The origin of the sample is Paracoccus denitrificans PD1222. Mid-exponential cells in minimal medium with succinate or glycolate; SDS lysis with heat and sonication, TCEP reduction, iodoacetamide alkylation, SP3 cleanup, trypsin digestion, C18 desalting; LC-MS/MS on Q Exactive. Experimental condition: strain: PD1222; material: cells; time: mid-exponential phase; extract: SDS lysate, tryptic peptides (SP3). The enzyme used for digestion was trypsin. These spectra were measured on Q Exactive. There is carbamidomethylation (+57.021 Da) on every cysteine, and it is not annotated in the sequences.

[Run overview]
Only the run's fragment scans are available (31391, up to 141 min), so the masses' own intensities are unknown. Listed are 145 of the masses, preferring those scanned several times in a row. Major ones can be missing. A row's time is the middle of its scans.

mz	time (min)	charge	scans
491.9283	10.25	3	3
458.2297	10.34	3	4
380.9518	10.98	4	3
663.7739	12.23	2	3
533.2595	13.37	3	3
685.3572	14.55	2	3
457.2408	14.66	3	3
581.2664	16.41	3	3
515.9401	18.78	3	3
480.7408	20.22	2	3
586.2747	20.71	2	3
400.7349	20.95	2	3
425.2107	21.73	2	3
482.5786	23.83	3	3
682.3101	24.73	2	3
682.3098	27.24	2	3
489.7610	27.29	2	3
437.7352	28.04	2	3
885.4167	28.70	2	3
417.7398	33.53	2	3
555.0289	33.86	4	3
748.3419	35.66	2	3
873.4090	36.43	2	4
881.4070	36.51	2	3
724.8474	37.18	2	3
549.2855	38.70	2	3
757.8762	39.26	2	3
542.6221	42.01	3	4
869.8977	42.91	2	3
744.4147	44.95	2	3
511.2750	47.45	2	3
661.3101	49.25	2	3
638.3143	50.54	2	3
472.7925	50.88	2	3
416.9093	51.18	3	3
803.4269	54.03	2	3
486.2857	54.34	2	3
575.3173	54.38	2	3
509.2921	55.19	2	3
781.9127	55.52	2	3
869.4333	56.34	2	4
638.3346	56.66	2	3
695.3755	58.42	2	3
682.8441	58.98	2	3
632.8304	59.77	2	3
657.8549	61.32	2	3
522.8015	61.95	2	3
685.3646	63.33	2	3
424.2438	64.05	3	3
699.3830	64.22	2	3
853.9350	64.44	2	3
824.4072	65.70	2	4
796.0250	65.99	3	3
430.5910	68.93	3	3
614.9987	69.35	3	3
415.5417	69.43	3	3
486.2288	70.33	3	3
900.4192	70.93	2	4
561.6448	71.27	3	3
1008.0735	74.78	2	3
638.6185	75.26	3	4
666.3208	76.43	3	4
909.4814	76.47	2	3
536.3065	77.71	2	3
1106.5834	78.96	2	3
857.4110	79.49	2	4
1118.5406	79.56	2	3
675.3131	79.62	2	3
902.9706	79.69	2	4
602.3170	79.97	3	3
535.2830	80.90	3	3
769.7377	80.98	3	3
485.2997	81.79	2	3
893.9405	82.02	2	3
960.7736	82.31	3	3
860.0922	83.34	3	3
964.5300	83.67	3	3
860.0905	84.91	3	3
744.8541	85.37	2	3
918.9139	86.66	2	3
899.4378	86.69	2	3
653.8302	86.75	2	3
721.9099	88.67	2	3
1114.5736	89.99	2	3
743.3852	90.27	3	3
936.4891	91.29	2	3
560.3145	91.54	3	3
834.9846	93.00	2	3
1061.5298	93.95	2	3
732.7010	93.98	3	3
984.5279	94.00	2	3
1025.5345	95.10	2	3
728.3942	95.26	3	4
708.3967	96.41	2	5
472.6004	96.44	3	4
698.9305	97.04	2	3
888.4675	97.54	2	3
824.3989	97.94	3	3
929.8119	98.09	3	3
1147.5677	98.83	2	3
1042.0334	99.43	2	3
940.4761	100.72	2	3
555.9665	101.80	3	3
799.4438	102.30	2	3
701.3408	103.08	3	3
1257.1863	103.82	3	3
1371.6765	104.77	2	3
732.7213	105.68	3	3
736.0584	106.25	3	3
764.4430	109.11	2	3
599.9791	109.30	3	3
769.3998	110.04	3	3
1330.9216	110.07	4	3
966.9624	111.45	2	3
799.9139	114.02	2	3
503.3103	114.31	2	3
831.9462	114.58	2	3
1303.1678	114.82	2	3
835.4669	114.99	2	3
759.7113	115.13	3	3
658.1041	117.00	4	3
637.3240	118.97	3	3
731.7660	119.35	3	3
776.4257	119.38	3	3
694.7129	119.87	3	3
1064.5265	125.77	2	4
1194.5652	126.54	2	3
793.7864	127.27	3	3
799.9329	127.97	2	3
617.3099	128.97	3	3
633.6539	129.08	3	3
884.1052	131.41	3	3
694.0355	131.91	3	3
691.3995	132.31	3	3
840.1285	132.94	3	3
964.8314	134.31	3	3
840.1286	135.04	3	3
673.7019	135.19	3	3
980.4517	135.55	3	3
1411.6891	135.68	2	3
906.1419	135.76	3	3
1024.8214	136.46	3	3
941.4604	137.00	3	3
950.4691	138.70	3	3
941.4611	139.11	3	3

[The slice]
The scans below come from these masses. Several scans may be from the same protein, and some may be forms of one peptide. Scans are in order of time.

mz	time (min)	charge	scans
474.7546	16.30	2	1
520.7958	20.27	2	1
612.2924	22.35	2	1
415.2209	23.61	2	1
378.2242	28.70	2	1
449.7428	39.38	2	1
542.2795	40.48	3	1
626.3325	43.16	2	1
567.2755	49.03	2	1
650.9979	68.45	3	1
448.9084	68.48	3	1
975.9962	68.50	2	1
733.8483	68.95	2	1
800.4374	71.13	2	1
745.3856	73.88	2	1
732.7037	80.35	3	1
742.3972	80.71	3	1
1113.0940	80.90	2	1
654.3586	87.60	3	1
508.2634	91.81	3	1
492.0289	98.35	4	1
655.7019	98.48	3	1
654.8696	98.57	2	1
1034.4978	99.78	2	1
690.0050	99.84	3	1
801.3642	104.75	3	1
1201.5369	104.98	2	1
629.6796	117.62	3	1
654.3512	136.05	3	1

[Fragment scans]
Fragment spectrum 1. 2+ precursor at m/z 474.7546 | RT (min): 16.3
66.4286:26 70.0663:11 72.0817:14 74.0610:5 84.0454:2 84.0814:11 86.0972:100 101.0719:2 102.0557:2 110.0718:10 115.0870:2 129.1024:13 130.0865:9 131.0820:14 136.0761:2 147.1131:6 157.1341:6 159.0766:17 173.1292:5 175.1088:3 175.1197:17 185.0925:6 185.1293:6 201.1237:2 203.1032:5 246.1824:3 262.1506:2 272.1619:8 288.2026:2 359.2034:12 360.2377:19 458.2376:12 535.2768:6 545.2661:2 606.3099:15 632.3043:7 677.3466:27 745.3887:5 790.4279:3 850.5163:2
Sequences that fit:
* SAIAASDSVK (0.99)
Protein: Malonyl-CoA decarboxylase (Pden_1720, A1B2S3)
Fragment ions:
- imm. L/I, 86.0972
- y(7), 677.3466
- b(2), 159.0766
- y(6), 606.3099
- imm. V, 72.0817
- a(2), 131.0820
- y(1)-18, 129.1024
- imm. K-17, 84.0814
- y(1)-17, 130.0865
- b(3), 272.1619
- internal AI-28, 157.1341
- y(5), 535.2768
- internal AI, 185.1293
- y(1), 147.1131
- y(8), 790.4279
- y(2), 246.1824

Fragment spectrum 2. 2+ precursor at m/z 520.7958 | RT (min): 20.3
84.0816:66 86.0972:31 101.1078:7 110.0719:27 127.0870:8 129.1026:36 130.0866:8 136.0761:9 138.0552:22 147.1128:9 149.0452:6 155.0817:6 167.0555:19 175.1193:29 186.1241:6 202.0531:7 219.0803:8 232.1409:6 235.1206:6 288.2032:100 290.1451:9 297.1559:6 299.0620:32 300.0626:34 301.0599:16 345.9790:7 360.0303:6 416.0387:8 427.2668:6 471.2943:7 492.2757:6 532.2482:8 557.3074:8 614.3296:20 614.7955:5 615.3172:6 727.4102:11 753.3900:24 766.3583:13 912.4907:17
Sequences that fit:
* KGQLGPGDIR (0.99)
Protein: 3-methyl-2-oxobutanoate hydroxymethyltransferase (panB, A1B2L0)
Fragment ions:
- y(2), 288.2032
- imm. K-17, 84.0816
- imm. L/I, 86.0972
- y(1), 175.1193
- b(8), 753.3900
- y(6), 614.3296
- y(9), 912.4907
- y(7), 727.4102
- y(5), 557.3074
- a(1), 101.1078
- b(3)-17, 297.1559
- b(2), 186.1241
- b(4), 427.2668

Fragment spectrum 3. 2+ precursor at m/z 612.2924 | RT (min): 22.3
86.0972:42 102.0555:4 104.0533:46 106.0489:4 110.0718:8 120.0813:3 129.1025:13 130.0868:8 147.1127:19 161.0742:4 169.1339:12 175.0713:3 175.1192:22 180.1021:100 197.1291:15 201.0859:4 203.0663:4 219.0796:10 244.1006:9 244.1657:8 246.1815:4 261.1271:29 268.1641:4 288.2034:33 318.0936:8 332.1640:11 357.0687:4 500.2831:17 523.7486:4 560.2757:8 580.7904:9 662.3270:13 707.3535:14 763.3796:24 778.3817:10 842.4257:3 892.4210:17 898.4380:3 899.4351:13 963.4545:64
Sequences that fit:
* LM(ox)AETGCQAVK (0.99)
Protein: 3-methyl-2-oxobutanoate hydroxymethyltransferase (panB, A1B2L0)
Fragment ions:
- y(9), 963.4545
- imm. M, 104.0533
- imm. L/I, 86.0972
- b(2), 261.1271
- y(7), 763.3796
- y(1), 147.1127
- y(8), 892.4210
- b(2)-64, 197.1291
- y(6), 662.3270
- y(1)-18, 129.1025
- b(3), 332.1640
- internal M(ox)A, 219.0796
- y(1)-17, 130.0868
- y(2), 246.1815
- b(3)-64, 268.1641
- internal AE, 201.0859
- imm. E, 102.0555

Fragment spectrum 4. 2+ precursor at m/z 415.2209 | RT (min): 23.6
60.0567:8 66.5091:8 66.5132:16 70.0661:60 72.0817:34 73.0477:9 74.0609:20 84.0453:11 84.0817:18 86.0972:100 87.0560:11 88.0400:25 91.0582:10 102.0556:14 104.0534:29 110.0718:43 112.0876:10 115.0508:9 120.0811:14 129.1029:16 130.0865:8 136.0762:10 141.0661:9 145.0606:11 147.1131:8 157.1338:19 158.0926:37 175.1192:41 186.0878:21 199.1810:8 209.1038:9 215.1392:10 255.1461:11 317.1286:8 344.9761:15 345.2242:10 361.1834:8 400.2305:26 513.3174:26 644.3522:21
Sequences that fit:
* NAMLGAPR (0.99)
Protein: Mycothiol-dependent maleylpyruvate isomerase metal-binding domain-containing protein (Pden_0168, A1AYE0)
Fragment ions:
- imm. L/I, 86.0972
- imm. P, 70.0661
- y(1), 175.1192
- a(2), 158.0926
- imm. M, 104.0534
- y(4), 400.2305
- y(5), 513.3174
- y(6), 644.3522
- b(2), 186.0878
- y(2)-17, 255.1461
- a(1), 87.0560
- imm. R-17, 112.0876
- b(3), 317.1286

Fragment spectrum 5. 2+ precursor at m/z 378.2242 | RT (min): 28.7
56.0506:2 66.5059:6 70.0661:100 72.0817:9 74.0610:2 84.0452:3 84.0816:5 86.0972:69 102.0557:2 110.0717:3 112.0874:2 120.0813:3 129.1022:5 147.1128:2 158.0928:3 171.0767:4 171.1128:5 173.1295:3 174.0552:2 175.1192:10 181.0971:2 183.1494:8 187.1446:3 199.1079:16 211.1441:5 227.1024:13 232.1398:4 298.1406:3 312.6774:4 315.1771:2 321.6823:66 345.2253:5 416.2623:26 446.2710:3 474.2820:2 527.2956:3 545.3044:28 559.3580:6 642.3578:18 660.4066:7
Sequences that fit:
* LPEALGR (0.95)
Protein: 3-methyl-2-oxobutanoate hydroxymethyltransferase (panB, A1B2L0)
Fragment ions:
- imm. P, 70.0661
- imm. L/I, 86.0972
- y(6)(2+), 321.6823
- y(5), 545.3044
- y(4), 416.2623
- y(6), 642.3578
- internal PE-28, 199.1079
- internal PE, 227.1024
- y(1), 175.1192
- a(2), 183.1494
- y(3), 345.2253
- b(2), 211.1441
- internal LG, 171.1128
- y(6)-18(2+), 312.6774
- y(2), 232.1398
- internal PEA, 298.1406
- y(5)-18, 527.2956
- y(1)-17, 158.0928
- imm. E-18, 84.0452
- imm. R-17, 112.0874
- imm. E, 102.0557

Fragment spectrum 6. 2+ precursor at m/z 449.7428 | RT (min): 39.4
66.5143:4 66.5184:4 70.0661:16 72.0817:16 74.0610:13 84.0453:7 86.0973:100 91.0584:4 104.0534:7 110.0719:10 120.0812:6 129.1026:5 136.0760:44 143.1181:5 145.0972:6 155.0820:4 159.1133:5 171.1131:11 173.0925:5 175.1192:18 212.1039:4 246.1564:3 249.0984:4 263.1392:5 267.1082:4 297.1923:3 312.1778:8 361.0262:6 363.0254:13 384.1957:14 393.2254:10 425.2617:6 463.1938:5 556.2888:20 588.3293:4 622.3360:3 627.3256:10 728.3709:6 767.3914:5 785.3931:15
Sequences that fit:
* LGTAYFAR (0.99)
Protein: Mycothiol-dependent maleylpyruvate isomerase metal-binding domain-containing protein (Pden_0168, A1AYE0)
Fragment ions:
- imm. L/I, 86.0973
- imm. Y, 136.0760
- y(4), 556.2888
- y(1), 175.1192
- y(7), 785.3931
- y(7)-18(2+), 384.1957
- imm. T, 74.0610
- b(2), 171.1131
- y(5), 627.3256
- y(3), 393.2254
- y(6), 728.3709
- imm. F, 120.0812
- internal TA-28, 145.0972
- y(7)-18, 767.3914
- a(2), 143.1181
- internal TA, 173.0925
- internal TA-18, 155.0820
- y(2), 246.1564

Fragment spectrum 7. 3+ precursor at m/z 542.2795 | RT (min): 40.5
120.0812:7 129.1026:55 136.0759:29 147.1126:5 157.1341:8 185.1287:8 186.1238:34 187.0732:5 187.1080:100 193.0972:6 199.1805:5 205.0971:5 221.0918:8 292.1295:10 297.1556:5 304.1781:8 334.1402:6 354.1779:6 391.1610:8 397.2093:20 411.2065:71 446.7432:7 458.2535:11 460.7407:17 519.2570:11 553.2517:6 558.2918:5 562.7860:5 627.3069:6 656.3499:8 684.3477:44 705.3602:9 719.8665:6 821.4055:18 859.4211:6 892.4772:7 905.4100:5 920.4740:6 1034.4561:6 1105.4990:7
Sequences that fit:
* RFPGPEHVFGEGKPA (0.99)
Protein: 3-methyl-2-oxobutanoate hydroxymethyltransferase (panB, A1B2L0)
Fragment ions:
- y(2), 187.1080
- b(7)(2+), 411.2065
- b(6), 684.3477
- internal GK, 186.1238
- b(7), 821.4055
- b(8)(2+), 460.7407
- b(4), 458.2535
- y(7), 705.3602
- a(6), 656.3499
- b(2), 304.1781
- internal FGEG, 391.1610
- imm. F, 120.0812
- a(8), 892.4772
- b(8), 920.4740
- b(13)(2+), 719.8665
- b(11)(2+), 627.3069
- internal FGE, 334.1402
- y(6), 558.2918
- b(10)(2+), 562.7860
- internal FG, 205.0971
- internal GE, 187.0732

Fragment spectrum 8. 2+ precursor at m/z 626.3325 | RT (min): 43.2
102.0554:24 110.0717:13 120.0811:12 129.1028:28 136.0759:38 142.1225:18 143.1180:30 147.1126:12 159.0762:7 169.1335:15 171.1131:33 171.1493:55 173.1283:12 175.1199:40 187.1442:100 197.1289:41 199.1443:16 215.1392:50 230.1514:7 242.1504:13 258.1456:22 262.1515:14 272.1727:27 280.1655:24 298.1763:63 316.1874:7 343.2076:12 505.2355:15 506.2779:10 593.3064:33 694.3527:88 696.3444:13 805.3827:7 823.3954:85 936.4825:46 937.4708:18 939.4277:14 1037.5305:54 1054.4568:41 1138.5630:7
Sequences that fit:
* LTTLETSYAPR (0.99)
Protein: Sodium:dicarboxylate symporter (Pden_4249, A1B9W9)
Fragment ions:
- a(2), 187.1442
- y(6), 694.3527
- y(7), 823.3954
- b(3)-18, 298.1763
- y(9), 1037.5305
- b(2), 215.1392
- y(8), 936.4825
- b(2)-18, 197.1289
- y(1), 175.1199
- imm. Y, 136.0759
- y(5), 593.3064
- y(2), 272.1727
- imm. E, 102.0554
- y(3), 343.2076
- y(4), 506.2779
- b(3), 316.1874
- y(7)-18, 805.3827

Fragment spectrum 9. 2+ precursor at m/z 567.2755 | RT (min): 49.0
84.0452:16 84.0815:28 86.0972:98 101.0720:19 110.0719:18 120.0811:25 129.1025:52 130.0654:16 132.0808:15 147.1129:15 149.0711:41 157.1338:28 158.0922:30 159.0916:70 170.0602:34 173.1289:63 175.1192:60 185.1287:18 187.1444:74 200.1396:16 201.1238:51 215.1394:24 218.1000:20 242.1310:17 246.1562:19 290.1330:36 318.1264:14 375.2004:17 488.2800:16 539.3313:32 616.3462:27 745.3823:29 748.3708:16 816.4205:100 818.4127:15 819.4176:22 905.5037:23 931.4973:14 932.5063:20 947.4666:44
Sequences that fit:
* WMAEQLAER (0.99)
Protein: TRAP dicarboxylate transporter, DctP subunit (Pden_3387, A1B7G6)
Fragment ions:
- y(7), 816.4205
- imm. L/I, 86.0972
- imm. W, 159.0916
- y(1), 175.1192
- y(8), 947.4666
- a(2), 290.1330
- y(1)-17, 158.0922
- y(6), 745.3823
- internal LA-28, 157.1338
- y(5), 616.3462
- imm. Q, 101.0720
- internal LA, 185.1287
- y(3), 375.2004
- imm. E-18, 84.0452
- y(4), 488.2800
- b(2), 318.1264

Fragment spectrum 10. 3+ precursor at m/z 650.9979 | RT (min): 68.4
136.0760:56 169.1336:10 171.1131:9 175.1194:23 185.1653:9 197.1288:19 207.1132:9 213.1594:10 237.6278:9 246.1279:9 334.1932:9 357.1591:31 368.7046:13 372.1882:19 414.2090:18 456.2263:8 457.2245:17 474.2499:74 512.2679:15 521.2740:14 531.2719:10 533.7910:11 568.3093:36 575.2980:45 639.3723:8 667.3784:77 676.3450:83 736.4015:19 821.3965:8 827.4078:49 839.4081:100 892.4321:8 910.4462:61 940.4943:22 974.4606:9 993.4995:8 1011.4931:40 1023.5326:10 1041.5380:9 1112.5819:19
Sequences that fit:
* KGGEPVVCLTAYTTPMAR (0.99)
Protein: 3-methyl-2-oxobutanoate hydroxymethyltransferase (panB, A1B2L0)
Fragment ions:
- y(7), 839.4081
- y(6), 676.3450
- b(7), 667.3784
- y(4), 474.2499
- y(8), 910.4462
- imm. Y, 136.0760
- b(8), 827.4078
- y(5), 575.2980
- y(9), 1011.4931
- b(6), 568.3093
- y(1), 175.1194
- b(9), 940.4943
- b(4), 372.1882
- b(11), 1112.5819
- internal PV, 197.1288
- b(8)(2+), 414.2090
- y(4)-17, 457.2245
- b(10)-18(2+), 512.2679
- b(10)(2+), 521.2740
- b(10)-18, 1023.5326
- internal PV-28, 169.1336
- y(4)(2+), 237.6278
- b(7)(2+), 334.1932
- b(10), 1041.5380
- y(7)-18, 821.3965
- internal PVVC, 456.2263
- y(8)-18, 892.4321

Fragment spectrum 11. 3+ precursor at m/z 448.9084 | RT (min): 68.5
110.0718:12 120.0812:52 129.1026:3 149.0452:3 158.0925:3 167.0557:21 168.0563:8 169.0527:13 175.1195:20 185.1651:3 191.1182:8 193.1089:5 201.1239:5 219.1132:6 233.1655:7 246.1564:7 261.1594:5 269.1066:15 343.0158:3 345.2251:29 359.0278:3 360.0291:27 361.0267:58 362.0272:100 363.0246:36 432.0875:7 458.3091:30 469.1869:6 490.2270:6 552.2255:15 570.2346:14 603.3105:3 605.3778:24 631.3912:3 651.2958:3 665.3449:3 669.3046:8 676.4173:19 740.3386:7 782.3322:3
Sequences that fit:
* HMAETVAFLVAR (0.99)
Protein: 3-methyl-2-oxobutanoate hydroxymethyltransferase (panB, A1B2L0)
Fragment ions:
- imm. F, 120.0812
- y(4), 458.3091
- y(3), 345.2251
- y(5), 605.3778
- y(1), 175.1195
- y(6), 676.4173
- b(5)-18, 552.2255
- b(2), 269.1066
- b(5), 570.2346
- imm. H, 110.0718
- internal AF-28, 191.1182
- b(6), 669.3046
- internal FL-28, 233.1655
- y(2), 246.1564
- b(7), 740.3386
- b(4), 469.1869
- internal AF, 219.1132
- internal TV, 201.1239
- internal FL, 261.1594
- b(6)-18, 651.2958
- y(1)-17, 158.0925

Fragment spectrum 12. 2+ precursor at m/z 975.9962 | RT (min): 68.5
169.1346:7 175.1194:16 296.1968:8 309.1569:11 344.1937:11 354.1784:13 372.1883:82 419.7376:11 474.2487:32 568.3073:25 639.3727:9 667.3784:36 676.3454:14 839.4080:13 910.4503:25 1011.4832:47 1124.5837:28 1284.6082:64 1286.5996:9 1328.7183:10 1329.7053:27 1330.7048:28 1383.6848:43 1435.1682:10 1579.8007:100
Same neutral mass as scan 10, in a different charge state and at about the same time. The peaks in common include that scan's b(4), b(6), b(7), y(1), y(4), y(6), y(7) and y(8).
Sequences that fit:
* KGGEPVVCLTAYTTPMAR (0.99)
Protein: 3-methyl-2-oxobutanoate hydroxymethyltransferase (panB, A1B2L0)
Fragment ions:
- y(14), 1579.8007
- b(4), 372.1883
- y(11), 1284.6082
- y(12), 1383.6848
- b(7), 667.3784
- y(4), 474.2487
- y(10), 1124.5837
- b(6), 568.3073
- y(8), 910.4503
- y(1), 175.1194
- y(6), 676.3454
- y(7), 839.4080
- b(4)-18, 354.1784
- a(4), 344.1937
- internal PVV, 296.1968

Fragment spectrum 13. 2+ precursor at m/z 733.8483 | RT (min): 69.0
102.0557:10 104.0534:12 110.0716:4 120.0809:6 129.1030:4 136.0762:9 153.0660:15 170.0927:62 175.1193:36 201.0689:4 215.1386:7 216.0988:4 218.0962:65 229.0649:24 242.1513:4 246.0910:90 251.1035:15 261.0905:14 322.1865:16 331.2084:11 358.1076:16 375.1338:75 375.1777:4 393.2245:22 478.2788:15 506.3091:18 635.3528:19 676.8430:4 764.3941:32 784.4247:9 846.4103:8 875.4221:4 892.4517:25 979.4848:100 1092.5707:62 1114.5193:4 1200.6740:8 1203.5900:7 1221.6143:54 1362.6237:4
Sequences that fit:
* NMELSQEELAFR (0.99)
Protein: Putative transcriptional regulator, XRE family (Pden_1228, A1B1D9)
Fragment ions:
- y(8), 979.4848
- b(2), 246.0910
- b(3), 375.1338
- a(2), 218.0962
- y(9), 1092.5707
- y(10), 1221.6143
- y(1), 175.1193
- y(6), 764.3941
- y(7), 892.4517
- b(2)-17, 229.0649
- y(3), 393.2245
- y(5), 635.3528
- y(4), 506.3091
- y(2), 322.1865
- b(3)-17, 358.1076
- internal ME, 261.0905
- imm. M, 104.0534
- imm. E, 102.0557
- imm. F, 120.0809
- internal SQ, 216.0988
- y(7)-17, 875.4221

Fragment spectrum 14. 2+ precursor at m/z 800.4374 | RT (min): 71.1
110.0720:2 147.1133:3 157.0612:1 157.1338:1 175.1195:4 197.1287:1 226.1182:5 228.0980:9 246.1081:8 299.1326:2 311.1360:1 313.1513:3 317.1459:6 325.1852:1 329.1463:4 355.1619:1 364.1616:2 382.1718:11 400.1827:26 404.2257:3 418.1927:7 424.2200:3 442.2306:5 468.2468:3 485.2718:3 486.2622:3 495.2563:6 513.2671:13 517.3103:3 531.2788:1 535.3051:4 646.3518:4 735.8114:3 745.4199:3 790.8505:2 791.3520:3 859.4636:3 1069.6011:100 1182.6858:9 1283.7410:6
Sequences that fit:
* SSAATIPLNVEIQTR (0.99)
Protein: Sodium:dicarboxylate symporter (Pden_4249, A1B9W9)
Fragment ions:
- y(9), 1069.6011
- b(5)-18, 400.1827
- b(6)-18, 513.2671
- y(10), 1182.6858
- b(3)-18, 228.0980
- b(3), 246.1081
- b(5), 418.1927
- b(4), 317.1459
- y(11), 1283.7410
- y(1), 175.1195
- y(9)(2+), 535.3051
- y(5), 646.3518
- y(7), 859.4636
- y(4), 517.3103
- y(3), 404.2257
- y(6), 745.4199
- b(4)-18, 299.1326
- b(2)-18, 157.0612
- internal PLN, 325.1852
- b(6), 531.2788

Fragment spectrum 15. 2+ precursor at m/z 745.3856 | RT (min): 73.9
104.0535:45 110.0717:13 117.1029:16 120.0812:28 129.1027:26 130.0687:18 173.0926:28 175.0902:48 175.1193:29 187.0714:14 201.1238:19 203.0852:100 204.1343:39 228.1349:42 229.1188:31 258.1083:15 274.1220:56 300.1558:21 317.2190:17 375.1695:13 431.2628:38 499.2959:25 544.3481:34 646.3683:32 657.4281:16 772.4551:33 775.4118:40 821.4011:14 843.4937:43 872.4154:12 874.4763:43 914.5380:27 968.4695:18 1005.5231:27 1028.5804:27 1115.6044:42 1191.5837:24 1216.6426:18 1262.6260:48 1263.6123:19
Sequences that fit:
* MAATSNAADILNLGK (0.99)
Protein: Sodium:dicarboxylate symporter (Pden_4249, A1B9W9)
Fragment ions:
- b(2), 203.0852
- b(3), 274.1220
- a(2), 175.0902
- imm. M, 104.0535
- y(8), 843.4937
- internal LN, 228.1349
- y(11), 1115.6044
- y(2), 204.1343
- y(4), 431.2628
- y(5), 544.3481
- y(7), 772.4551
- internal DI, 229.1188
- internal AT, 173.0926
- y(9), 914.5380
- y(10), 1028.5804
- y(1)-18, 129.1027
- internal ADI, 300.1558
- internal DI-28, 201.1238
- y(12), 1216.6426
- y(3), 317.2190
- y(6), 657.4281
- internal AAD, 258.1083
- internal AD, 187.0714
- b(4), 375.1695

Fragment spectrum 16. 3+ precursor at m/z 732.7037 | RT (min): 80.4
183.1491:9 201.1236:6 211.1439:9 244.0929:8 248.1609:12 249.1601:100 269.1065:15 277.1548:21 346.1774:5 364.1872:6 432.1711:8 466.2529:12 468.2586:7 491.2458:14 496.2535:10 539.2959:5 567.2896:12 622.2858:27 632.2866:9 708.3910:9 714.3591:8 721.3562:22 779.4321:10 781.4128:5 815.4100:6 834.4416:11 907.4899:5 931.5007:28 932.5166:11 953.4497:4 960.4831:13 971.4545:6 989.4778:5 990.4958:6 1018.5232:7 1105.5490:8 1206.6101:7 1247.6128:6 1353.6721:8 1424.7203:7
Sequences that fit:
* YISLTGHAFTSSPLVMNETK (0.99)
Protein: TRAP dicarboxylate transporter, DctP subunit (Pden_3387, A1B7G6)
Fragment ions:
- a(2), 249.1601
- y(8), 931.5007
- y(5), 622.2858
- y(6), 721.3562
- b(2), 277.1548
- y(4), 491.2458
- y(18)(2+), 960.4831
- y(2), 248.1609
- y(8)(2+), 466.2529
- y(7), 834.4416
- internal PL-28, 183.1491
- internal PL, 211.1439
- internal NE, 244.0929
- y(10), 1105.5490
- y(12), 1353.6721
- y(9), 1018.5232
- y(11), 1206.6101
- y(13), 1424.7203
- b(3), 364.1872
- b(12)-18, 1247.6128
- b(9), 990.4958
- internal IS, 201.1236
- b(3)-18, 346.1774
Likely also present: MHYVTPDSLNEQASVDFLK (3+), giving b(2) 269.1065, b(3) 432.1711, b(5) 632.2866, y(6) 708.3910, y(7) 779.4321, y(8) 907.4899

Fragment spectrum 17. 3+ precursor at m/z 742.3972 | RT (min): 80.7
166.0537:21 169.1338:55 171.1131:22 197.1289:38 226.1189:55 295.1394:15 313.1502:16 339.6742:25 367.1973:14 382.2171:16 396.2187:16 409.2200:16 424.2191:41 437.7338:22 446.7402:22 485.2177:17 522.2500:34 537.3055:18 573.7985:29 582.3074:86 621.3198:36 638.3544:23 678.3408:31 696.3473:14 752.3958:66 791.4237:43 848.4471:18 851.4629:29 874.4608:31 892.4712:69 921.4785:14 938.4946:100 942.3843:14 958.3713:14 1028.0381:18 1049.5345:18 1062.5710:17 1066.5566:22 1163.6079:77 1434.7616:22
Sequences that fit:
* GIPVMGHVGLTPQSVNTLGGYK (0.99)
Protein: 3-methyl-2-oxobutanoate hydroxymethyltransferase (panB, A1B2L0)
Fragment ions:
- y(9), 938.4946
- y(11)(2+), 582.3074
- y(11), 1163.6079
- y(7), 752.3958
- internal PQ, 226.1189
- internal PV-28, 169.1338
- b(8), 791.4237
- y(4), 424.2191
- internal PV, 197.1289
- y(6)-17, 621.3198
- internal PVMGH, 522.2500
- y(8), 851.4629
- y(11)-17(2+), 573.7985
- y(6), 638.3544
- y(10), 1066.5566
- y(14), 1434.7616
- b(2), 171.1131
- y(5), 537.3055
- y(10)-17, 1049.5345
- y(20)(2+), 1028.0381
- b(9), 848.4471
- b(11), 1062.5710
- b(8)(2+), 396.2187
- internal PQS, 313.1502
- internal PQS-18, 295.1394
- y(3), 367.1973

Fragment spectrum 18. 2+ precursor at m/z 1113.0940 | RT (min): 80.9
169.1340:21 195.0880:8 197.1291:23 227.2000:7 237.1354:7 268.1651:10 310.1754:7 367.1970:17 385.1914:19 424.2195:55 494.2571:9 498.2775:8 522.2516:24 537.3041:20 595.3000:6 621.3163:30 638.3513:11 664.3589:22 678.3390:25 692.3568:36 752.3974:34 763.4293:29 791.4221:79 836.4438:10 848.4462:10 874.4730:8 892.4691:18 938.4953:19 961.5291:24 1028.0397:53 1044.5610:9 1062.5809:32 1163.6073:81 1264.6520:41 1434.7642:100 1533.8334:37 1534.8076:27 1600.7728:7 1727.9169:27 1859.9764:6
The same neutral mass as scan 17, at another charge and at about the same time. The peaks in common include that scan's y(4), y(5), y(6), y(7), y(9), y(11), y(14) and y(20)(2+).
Sequences that fit:
* GIPVMGHVGLTPQSVNTLGGYK (0.99)
Protein: 3-methyl-2-oxobutanoate hydroxymethyltransferase (panB, A1B2L0)
Fragment ions:
- y(14), 1434.7642
- y(11), 1163.6073
- b(8), 791.4221
- y(4), 424.2195
- y(20)(2+), 1028.0397
- y(12), 1264.6520
- y(15), 1533.8334
- b(7), 692.3568
- y(7), 752.3974
- b(11), 1062.5809
- y(6)-17, 621.3163
- a(8), 763.4293
- y(17), 1727.9169
- internal PVMGH, 522.2516
- b(10), 961.5291
- internal PV, 197.1291
- a(7), 664.3589
- internal PV-28, 169.1340
- y(5), 537.3041
- y(9), 938.4953
- internal PVMG, 385.1914
- b(18)-18(2+), 892.4691
- y(3), 367.1970
- y(6), 638.3513
- b(3), 268.1651
- b(9), 848.4462
- b(17)-17(2+), 836.4438
- b(11)-18, 1044.5610
- b(5), 498.2775
- internal GH, 195.0880
- y(2), 310.1754
- internal HV, 237.1354

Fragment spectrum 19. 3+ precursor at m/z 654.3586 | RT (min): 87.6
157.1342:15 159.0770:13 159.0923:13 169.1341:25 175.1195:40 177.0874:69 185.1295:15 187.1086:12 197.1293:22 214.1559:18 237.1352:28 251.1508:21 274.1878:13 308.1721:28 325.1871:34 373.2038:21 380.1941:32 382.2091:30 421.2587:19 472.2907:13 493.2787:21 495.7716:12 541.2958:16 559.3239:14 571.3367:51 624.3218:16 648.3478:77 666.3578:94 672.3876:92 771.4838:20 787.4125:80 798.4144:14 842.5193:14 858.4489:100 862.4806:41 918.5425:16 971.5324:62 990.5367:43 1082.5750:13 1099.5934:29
Sequences that fit:
* VHALTGSPVQIADTPWLR (0.99)
Protein: Mycothiol-dependent maleylpyruvate isomerase metal-binding domain-containing protein (Pden_0168, A1AYE0)
Fragment ions:
- y(7), 858.4489
- b(7), 666.3578
- y(5), 672.3876
- y(6), 787.4125
- y(8), 971.5324
- y(4), 571.3367
- b(10), 990.5367
- b(9), 862.4806
- y(1), 175.1195
- internal PVQ, 325.1871
- b(8)(2+), 382.2091
- y(9), 1099.5934
- b(3), 308.1721
- b(2), 237.1352
- internal PV-28, 169.1341
- internal PV, 197.1293
- b(8)-18(2+), 373.2038
- b(4), 421.2587
- y(9)-18(2+), 541.2958
- internal AL, 185.1295
- internal AL-28, 157.1342
- y(9)-17, 1082.5750
- imm. W, 159.0923
- internal TG, 159.0770
- b(10)(2+), 495.7716

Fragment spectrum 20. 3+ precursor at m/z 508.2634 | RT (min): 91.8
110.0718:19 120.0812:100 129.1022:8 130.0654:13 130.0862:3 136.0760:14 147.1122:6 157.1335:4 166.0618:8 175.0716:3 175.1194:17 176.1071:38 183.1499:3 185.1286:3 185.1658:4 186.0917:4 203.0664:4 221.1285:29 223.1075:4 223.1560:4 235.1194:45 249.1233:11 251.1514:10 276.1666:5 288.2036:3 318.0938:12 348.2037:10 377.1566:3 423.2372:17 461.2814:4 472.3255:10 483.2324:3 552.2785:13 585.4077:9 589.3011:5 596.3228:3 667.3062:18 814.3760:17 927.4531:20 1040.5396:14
Sequences that fit:
* FTPHLIFDEFTR (0.99)
Protein: DUF2062 domain-containing protein (Pden_1399, A1B1V6)
Fragment ions:
- imm. F, 120.0812
- internal PH, 235.1194
- a(2), 221.1285
- y(7), 927.4531
- imm. H, 110.0718
- y(5), 667.3062
- y(1), 175.1194
- y(6), 814.3760
- y(3), 423.2372
- y(8), 1040.5396
- y(4), 552.2785
- b(2), 249.1233
- internal PHL, 348.2037
- internal HL, 251.1514
- y(2), 276.1666
- y(9)(2+), 589.3011
- internal HL-28, 223.1560
- b(5), 596.3228
- b(4), 483.2324

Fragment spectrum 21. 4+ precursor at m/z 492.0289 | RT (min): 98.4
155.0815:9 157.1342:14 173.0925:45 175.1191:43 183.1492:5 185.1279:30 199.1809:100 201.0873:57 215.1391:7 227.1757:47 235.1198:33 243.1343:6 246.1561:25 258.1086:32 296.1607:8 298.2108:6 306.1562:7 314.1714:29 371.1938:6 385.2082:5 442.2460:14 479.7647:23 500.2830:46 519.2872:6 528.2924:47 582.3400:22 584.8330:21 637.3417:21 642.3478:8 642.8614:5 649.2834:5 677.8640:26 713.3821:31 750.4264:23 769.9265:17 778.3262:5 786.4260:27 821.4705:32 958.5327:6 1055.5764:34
Sequences that fit:
* LLAELAADLPHALHPLDR (0.99)
Protein: Mycothiol-dependent maleylpyruvate isomerase metal-binding domain-containing protein (Pden_0168, A1AYE0)
Fragment ions:
- a(2), 199.1809
- internal AE, 201.0873
- b(2), 227.1757
- y(9)(2+), 528.2924
- y(4), 500.2830
- internal AE-28, 173.0925
- y(1), 175.1191
- y(9), 1055.5764
- internal PH, 235.1198
- y(7), 821.4705
- internal AAD, 258.1086
- y(13)(2+), 713.3821
- internal LA, 185.1279
- internal LAE, 314.1714
- y(12)(2+), 677.8640
- y(8)(2+), 479.7647
- y(6), 750.4264
- y(5), 637.3417
- y(10)(2+), 584.8330
- y(14)(2+), 769.9265
- internal LA-28, 157.1342
- internal LAE-18, 296.1607
- y(11)(2+), 642.3478
- internal PHA, 306.1562
- internal EL-28, 215.1391
- y(9)-18(2+), 519.2872
- b(3), 298.2108
- internal EL, 243.1343
- internal LAAD, 371.1938
- internal AELA, 385.2082

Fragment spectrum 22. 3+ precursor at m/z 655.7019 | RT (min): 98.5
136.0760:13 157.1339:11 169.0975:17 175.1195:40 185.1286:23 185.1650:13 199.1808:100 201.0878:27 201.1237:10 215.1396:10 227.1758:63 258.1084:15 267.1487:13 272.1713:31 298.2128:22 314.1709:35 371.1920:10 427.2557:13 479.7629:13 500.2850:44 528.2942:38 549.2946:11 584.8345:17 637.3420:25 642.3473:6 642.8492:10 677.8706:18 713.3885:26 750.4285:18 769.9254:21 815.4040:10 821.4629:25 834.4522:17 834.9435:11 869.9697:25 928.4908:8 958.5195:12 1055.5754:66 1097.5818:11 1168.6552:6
The same neutral mass as scan 21, at another charge and at about the same time. Shared peaks include scan 21's y(8)(2+), y(9), y(9)(2+), y(10)(2+), y(11)(2+), y(12)(2+), y(13)(2+) and y(14)(2+).
Sequences that fit:
* LLAELAADLPHALHPLDR (0.99)
Protein: Mycothiol-dependent maleylpyruvate isomerase metal-binding domain-containing protein (Pden_0168, A1AYE0)
Fragment ions:
- a(2), 199.1808
- y(9), 1055.5754
- b(2), 227.1758
- y(4), 500.2850
- y(1), 175.1195
- y(9)(2+), 528.2942
- internal LAE, 314.1709
- internal AE, 201.0878
- y(13)(2+), 713.3885
- y(5), 637.3420
- y(7), 821.4629
- y(16)(2+), 869.9697
- internal LA, 185.1286
- b(3), 298.2128
- y(14)(2+), 769.9254
- y(12)(2+), 677.8706
- y(6), 750.4285
- y(15)(2+), 834.4522
- y(10)(2+), 584.8345
- internal AAD, 258.1084
- b(4), 427.2557
- y(8)(2+), 479.7629
- y(8), 958.5195
- internal LA-28, 157.1339
- internal LAAD, 371.1920
- y(10), 1168.6552
- y(11)(2+), 642.3473

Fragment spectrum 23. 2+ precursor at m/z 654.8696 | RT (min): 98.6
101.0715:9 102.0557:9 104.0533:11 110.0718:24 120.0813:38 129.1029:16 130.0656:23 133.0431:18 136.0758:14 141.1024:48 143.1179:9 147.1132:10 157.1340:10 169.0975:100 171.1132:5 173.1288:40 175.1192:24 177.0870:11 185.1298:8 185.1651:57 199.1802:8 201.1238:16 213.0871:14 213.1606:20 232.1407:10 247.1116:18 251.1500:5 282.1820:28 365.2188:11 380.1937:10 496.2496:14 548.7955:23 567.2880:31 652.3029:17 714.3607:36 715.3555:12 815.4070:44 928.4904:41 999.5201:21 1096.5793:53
Sequences that fit:
* IVPALTFAFSSR (0.99)
Protein: Sodium:dicarboxylate symporter (Pden_4249, A1B9W9)
Fragment ions:
- internal PA, 169.0975
- a(2), 185.1651
- y(10), 1096.5793
- internal PA-28, 141.1024
- y(7), 815.4070
- y(8), 928.4904
- imm. F, 120.0813
- y(6), 714.3607
- y(5), 567.2880
- internal PAL, 282.1820
- y(1), 175.1192
- y(10)(2+), 548.7955
- y(9), 999.5201
- b(2), 213.1606
- y(4), 496.2496
- internal AL-28, 157.1340
- internal AL, 185.1298

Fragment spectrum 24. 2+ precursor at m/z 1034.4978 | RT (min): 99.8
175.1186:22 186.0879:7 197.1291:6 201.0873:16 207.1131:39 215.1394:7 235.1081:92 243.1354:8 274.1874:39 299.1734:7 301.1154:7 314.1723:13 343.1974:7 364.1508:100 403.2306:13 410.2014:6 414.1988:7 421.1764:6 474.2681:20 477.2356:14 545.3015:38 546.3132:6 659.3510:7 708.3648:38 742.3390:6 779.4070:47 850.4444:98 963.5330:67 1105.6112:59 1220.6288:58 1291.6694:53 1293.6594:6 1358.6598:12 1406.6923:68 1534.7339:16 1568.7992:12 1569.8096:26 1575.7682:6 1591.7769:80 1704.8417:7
Sequences that fit:
* YAELGQDADAAIAAYAAEVR (0.90)
Protein: 3-methyl-2-oxobutanoate hydroxymethyltransferase (panB, A1B2L0)
Fragment ions:
- b(3), 364.1508
- y(8), 850.4444
- b(2), 235.1081
- y(16), 1591.7769
- y(14), 1406.6923
- y(9), 963.5330
- y(11), 1105.6112
- y(12), 1220.6288
- y(13), 1291.6694
- y(7), 779.4070
- a(2), 207.1131
- y(2), 274.1874
- y(5), 545.3015
- y(6), 708.3648
- y(1), 175.1186
- y(4), 474.2681
- internal AE, 201.0873
- b(4), 477.2356
- y(3), 403.2306
- internal AEL, 314.1723
- internal EL, 243.1354
- internal LGQD, 414.1988
- internal EL-28, 215.1394
- internal LGQ, 299.1734
- internal GQD, 301.1154
- internal GQ, 186.0879
- y(17), 1704.8417

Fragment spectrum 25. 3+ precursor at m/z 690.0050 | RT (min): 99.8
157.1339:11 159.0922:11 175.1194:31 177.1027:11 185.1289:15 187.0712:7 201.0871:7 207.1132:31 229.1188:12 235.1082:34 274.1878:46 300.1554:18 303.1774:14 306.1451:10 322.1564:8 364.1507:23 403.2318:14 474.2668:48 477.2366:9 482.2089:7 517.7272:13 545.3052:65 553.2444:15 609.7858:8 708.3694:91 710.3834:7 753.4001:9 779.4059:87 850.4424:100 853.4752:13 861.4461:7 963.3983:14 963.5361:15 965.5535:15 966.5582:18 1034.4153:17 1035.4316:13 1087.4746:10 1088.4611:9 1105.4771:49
The same neutral mass as scan 24, in a different charge state and at about the same time. Shared peaks include scan 24's y(2), y(3), y(4), y(5), y(6), y(7), y(8) and y(9).
Sequences that fit:
* YAELGQDADAAIAAYAAEVR (0.99)
Protein: 3-methyl-2-oxobutanoate hydroxymethyltransferase (panB, A1B2L0)
Fragment ions:
- y(8), 850.4424
- y(6), 708.3694
- y(7), 779.4059
- y(5), 545.3052
- b(11), 1105.4771
- y(4), 474.2668
- y(2), 274.1878
- b(2), 235.1082
- a(2), 207.1132
- y(1), 175.1194
- b(3), 364.1507
- internal ELG, 300.1554
- internal AI, 185.1289
- y(9), 963.5361
- b(9), 963.3983
- y(3), 403.2318
- internal EV, 229.1188
- internal AI-28, 157.1339
- internal AAY, 306.1451
- b(11)-18, 1087.4746
- b(4), 477.2366
- b(11)-17, 1088.4611
- internal AE, 201.0871
- internal DA, 187.0712

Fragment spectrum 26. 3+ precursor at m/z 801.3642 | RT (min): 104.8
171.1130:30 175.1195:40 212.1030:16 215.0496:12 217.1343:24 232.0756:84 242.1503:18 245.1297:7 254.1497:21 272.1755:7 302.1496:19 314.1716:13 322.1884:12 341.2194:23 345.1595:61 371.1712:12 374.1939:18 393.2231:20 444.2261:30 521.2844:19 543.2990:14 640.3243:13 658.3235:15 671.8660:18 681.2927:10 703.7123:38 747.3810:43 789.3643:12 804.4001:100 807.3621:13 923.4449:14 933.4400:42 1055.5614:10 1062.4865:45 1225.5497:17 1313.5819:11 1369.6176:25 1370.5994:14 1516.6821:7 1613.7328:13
Sequences that fit:
* ACIVVDMPFGSYEEGPEQAFR (0.99)
Protein: 3-methyl-2-oxobutanoate hydroxymethyltransferase (panB, A1B2L0)
Fragment ions:
- y(7), 804.4001
- b(2), 232.0756
- b(3), 345.1595
- y(9), 1062.4865
- y(6), 747.3810
- y(8), 933.4400
- y(1), 175.1195
- b(4), 444.2261
- y(12), 1369.6176
- internal PF-28, 217.1343
- y(3), 393.2231
- internal PFG, 302.1496
- y(4), 521.2844
- y(6)(2+), 374.1939
- y(10), 1225.5497
- b(6), 658.3235
- b(5), 543.2990
- y(14), 1613.7328
- internal VVD, 314.1716
- y(14)(2+), 807.3621
- y(2), 322.1884
- b(7), 789.3643
- internal PFGSYE, 681.2927
- y(13), 1516.6821
- internal PF, 245.1297

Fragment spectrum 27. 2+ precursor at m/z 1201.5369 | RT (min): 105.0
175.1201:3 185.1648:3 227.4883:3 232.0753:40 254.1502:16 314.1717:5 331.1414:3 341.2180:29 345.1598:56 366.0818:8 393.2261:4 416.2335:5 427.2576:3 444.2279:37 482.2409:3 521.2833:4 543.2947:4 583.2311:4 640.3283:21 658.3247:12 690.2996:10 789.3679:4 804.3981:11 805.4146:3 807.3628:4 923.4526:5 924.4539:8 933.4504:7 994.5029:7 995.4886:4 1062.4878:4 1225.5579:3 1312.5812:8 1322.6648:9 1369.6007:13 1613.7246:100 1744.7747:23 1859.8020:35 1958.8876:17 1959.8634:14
Same neutral mass as scan 26, in a different charge state and at about the same time. Shared peaks include that scan's y(4), y(7), y(8), y(9), y(10), y(12), y(14) and y(14)(2+).
Sequences that fit:
* ACIVVDMPFGSYEEGPEQAFR (0.90)
Protein: 3-methyl-2-oxobutanoate hydroxymethyltransferase (panB, A1B2L0)
Fragment ions:
- y(14), 1613.7246
- b(3), 345.1598
- b(2), 232.0753
- b(4), 444.2279
- y(16), 1859.8020
- y(15), 1744.7747
- y(17), 1958.8876
- y(12), 1369.6007
- b(6), 658.3247
- y(7), 804.3981
- y(11), 1312.5812
- y(8), 933.4504
- a(4), 416.2335
- internal VVD, 314.1717
- b(5), 543.2947
- y(9), 1062.4878
- y(4), 521.2833
- y(3), 393.2261
- b(7), 789.3679
- y(14)(2+), 807.3628
- y(1), 175.1201
- internal IVVD, 427.2576
- y(10), 1225.5579

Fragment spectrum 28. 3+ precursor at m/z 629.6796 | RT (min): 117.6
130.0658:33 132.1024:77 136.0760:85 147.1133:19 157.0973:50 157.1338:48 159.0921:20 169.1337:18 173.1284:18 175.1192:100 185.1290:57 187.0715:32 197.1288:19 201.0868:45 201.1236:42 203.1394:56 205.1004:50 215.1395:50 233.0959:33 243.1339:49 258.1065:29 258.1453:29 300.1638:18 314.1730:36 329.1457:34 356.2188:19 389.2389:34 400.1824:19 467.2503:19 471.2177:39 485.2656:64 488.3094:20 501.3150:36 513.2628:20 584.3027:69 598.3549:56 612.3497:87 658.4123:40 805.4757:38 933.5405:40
Sequences that fit:
* IAADAAALADAGAFAVVLEK (0.90)
Protein: 3-methyl-2-oxobutanoate hydroxymethyltransferase (panB, A1B2L0)
Fragment ions:
- b(7), 584.3027
- b(2), 185.1290
- a(2), 157.1338
- y(9), 933.5405
- y(6), 658.4123
- y(7), 805.4757
- y(3), 389.2389
- internal AADA, 329.1457
- y(2)-17(2+), 130.0658
- internal AAD, 258.1065
- y(2)-18, 258.1453
- b(6), 513.2628
- y(4), 488.3094
- y(1), 147.1133

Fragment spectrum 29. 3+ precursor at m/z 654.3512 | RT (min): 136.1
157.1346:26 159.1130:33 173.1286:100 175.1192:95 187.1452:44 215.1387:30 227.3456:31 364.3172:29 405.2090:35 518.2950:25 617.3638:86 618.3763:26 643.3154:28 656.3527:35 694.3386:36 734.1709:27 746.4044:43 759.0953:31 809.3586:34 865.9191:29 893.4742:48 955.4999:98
Sequences that fit:
* PSRPAFLGELFEVLTER (0.90)
Protein: Malonyl-CoA decarboxylase (Pden_1720, A1B2S3)
Fragment ions:
- b(9), 955.4999
- y(1), 175.1192
- y(5), 617.3638
- y(7), 893.4742
- internal LT-28, 187.1452
- y(6), 746.4044
- y(3), 405.2090
- b(6), 656.3527
- internal LT, 215.1387
- y(4), 518.2950

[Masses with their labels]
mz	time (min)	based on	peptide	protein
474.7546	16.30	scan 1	SAIAASDSVK	Malonyl-CoA decarboxylase (A1B2S3)
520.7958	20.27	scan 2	KGQLGPGDIR	panB
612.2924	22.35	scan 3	LM(ox)AETGCQAVK	panB
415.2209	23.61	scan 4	NAMLGAPR	Mycothiol-dependent maleylpyruvate isomerase metal-binding domain-containing protein (A1AYE0)
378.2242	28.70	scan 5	LPEALGR	panB
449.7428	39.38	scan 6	LGTAYFAR	Mycothiol-dependent maleylpyruvate isomerase metal-binding domain-containing protein (A1AYE0)
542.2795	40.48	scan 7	RFPGPEHVFGEGKPA	panB
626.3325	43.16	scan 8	LTTLETSYAPR	Sodium:dicarboxylate symporter (A1B9W9)
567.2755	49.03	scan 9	WMAEQLAER	TRAP dicarboxylate transporter, DctP subunit (A1B7G6)
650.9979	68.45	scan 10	KGGEPVVCLTAYTTPMAR	panB
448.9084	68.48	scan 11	HMAETVAFLVAR	panB
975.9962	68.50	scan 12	KGGEPVVCLTAYTTPMAR	panB
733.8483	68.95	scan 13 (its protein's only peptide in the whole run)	NMELSQEELAFR	Putative transcriptional regulator, XRE family (A1B1D9) (rests on one peptide)
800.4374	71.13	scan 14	SSAATIPLNVEIQTR	Sodium:dicarboxylate symporter (A1B9W9)
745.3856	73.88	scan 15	MAATSNAADILNLGK	Sodium:dicarboxylate symporter (A1B9W9)
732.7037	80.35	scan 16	YISLTGHAFTSSPLVMNETK	TRAP dicarboxylate transporter, DctP subunit (A1B7G6)
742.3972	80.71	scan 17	GIPVMGHVGLTPQSVNTLGGYK	panB
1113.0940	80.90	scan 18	GIPVMGHVGLTPQSVNTLGGYK	panB
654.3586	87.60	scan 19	VHALTGSPVQIADTPWLR	Mycothiol-dependent maleylpyruvate isomerase metal-binding domain-containing protein (A1AYE0)
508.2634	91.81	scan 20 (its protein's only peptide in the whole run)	FTPHLIFDEFTR	DUF2062 domain-containing protein (A1B1V6) (rests on one peptide)
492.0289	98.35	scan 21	LLAELAADLPHALHPLDR	Mycothiol-dependent maleylpyruvate isomerase metal-binding domain-containing protein (A1AYE0)
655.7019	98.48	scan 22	LLAELAADLPHALHPLDR	Mycothiol-dependent maleylpyruvate isomerase metal-binding domain-containing protein (A1AYE0)
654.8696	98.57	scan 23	IVPALTFAFSSR	Sodium:dicarboxylate symporter (A1B9W9)
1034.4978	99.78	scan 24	YAELGQDADAAIAAYAAEVR	panB
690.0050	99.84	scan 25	YAELGQDADAAIAAYAAEVR	panB
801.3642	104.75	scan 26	ACIVVDMPFGSYEEGPEQAFR	panB
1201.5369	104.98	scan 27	ACIVVDMPFGSYEEGPEQAFR	panB
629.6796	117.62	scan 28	IAADAAALADAGAFAVVLEK	panB
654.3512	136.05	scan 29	PSRPAFLGELFEVLTER	Malonyl-CoA decarboxylase (A1B2S3)

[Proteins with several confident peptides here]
- Scans 1 and 29: 2 peptides of Malonyl-CoA decarboxylase (Pden_1720, A1B2S3). These scans cover residues 10-26 and 439-448 of its 456 residues.
- Scans 2, 3, 5, 7, 10, 11, 12, 17, 18, 24, 25, 26, 27 and 28: 10 peptides of 3-methyl-2-oxobutanoate hydroxymethyltransferase (panB, A1B2L0). These scans cover residues 8-17, 20-37, 84-104, 109-119, 125-158, 170-196, 240-259 and 262-276 of its 276 residues.
- Scans 4, 6, 19, 21 and 22: 4 peptides of Mycothiol-dependent maleylpyruvate isomerase metal-binding domain-containing protein (Pden_0168, A1AYE0). These scans cover residues 35-42, 141-158 and 186-211 of its 256 residues.
- Scans 8, 14, 15 and 23: 4 peptides of Sodium:dicarboxylate symporter (Pden_4249, A1B9W9). These scans cover residues 146-156, 247-261 and 295-321 of its 462 residues.
- Scans 9 and 16: 2 peptides of TRAP dicarboxylate transporter, DctP subunit (Pden_3387, A1B7G6). These scans cover residues 54-62 and 233-252 of its 335 residues.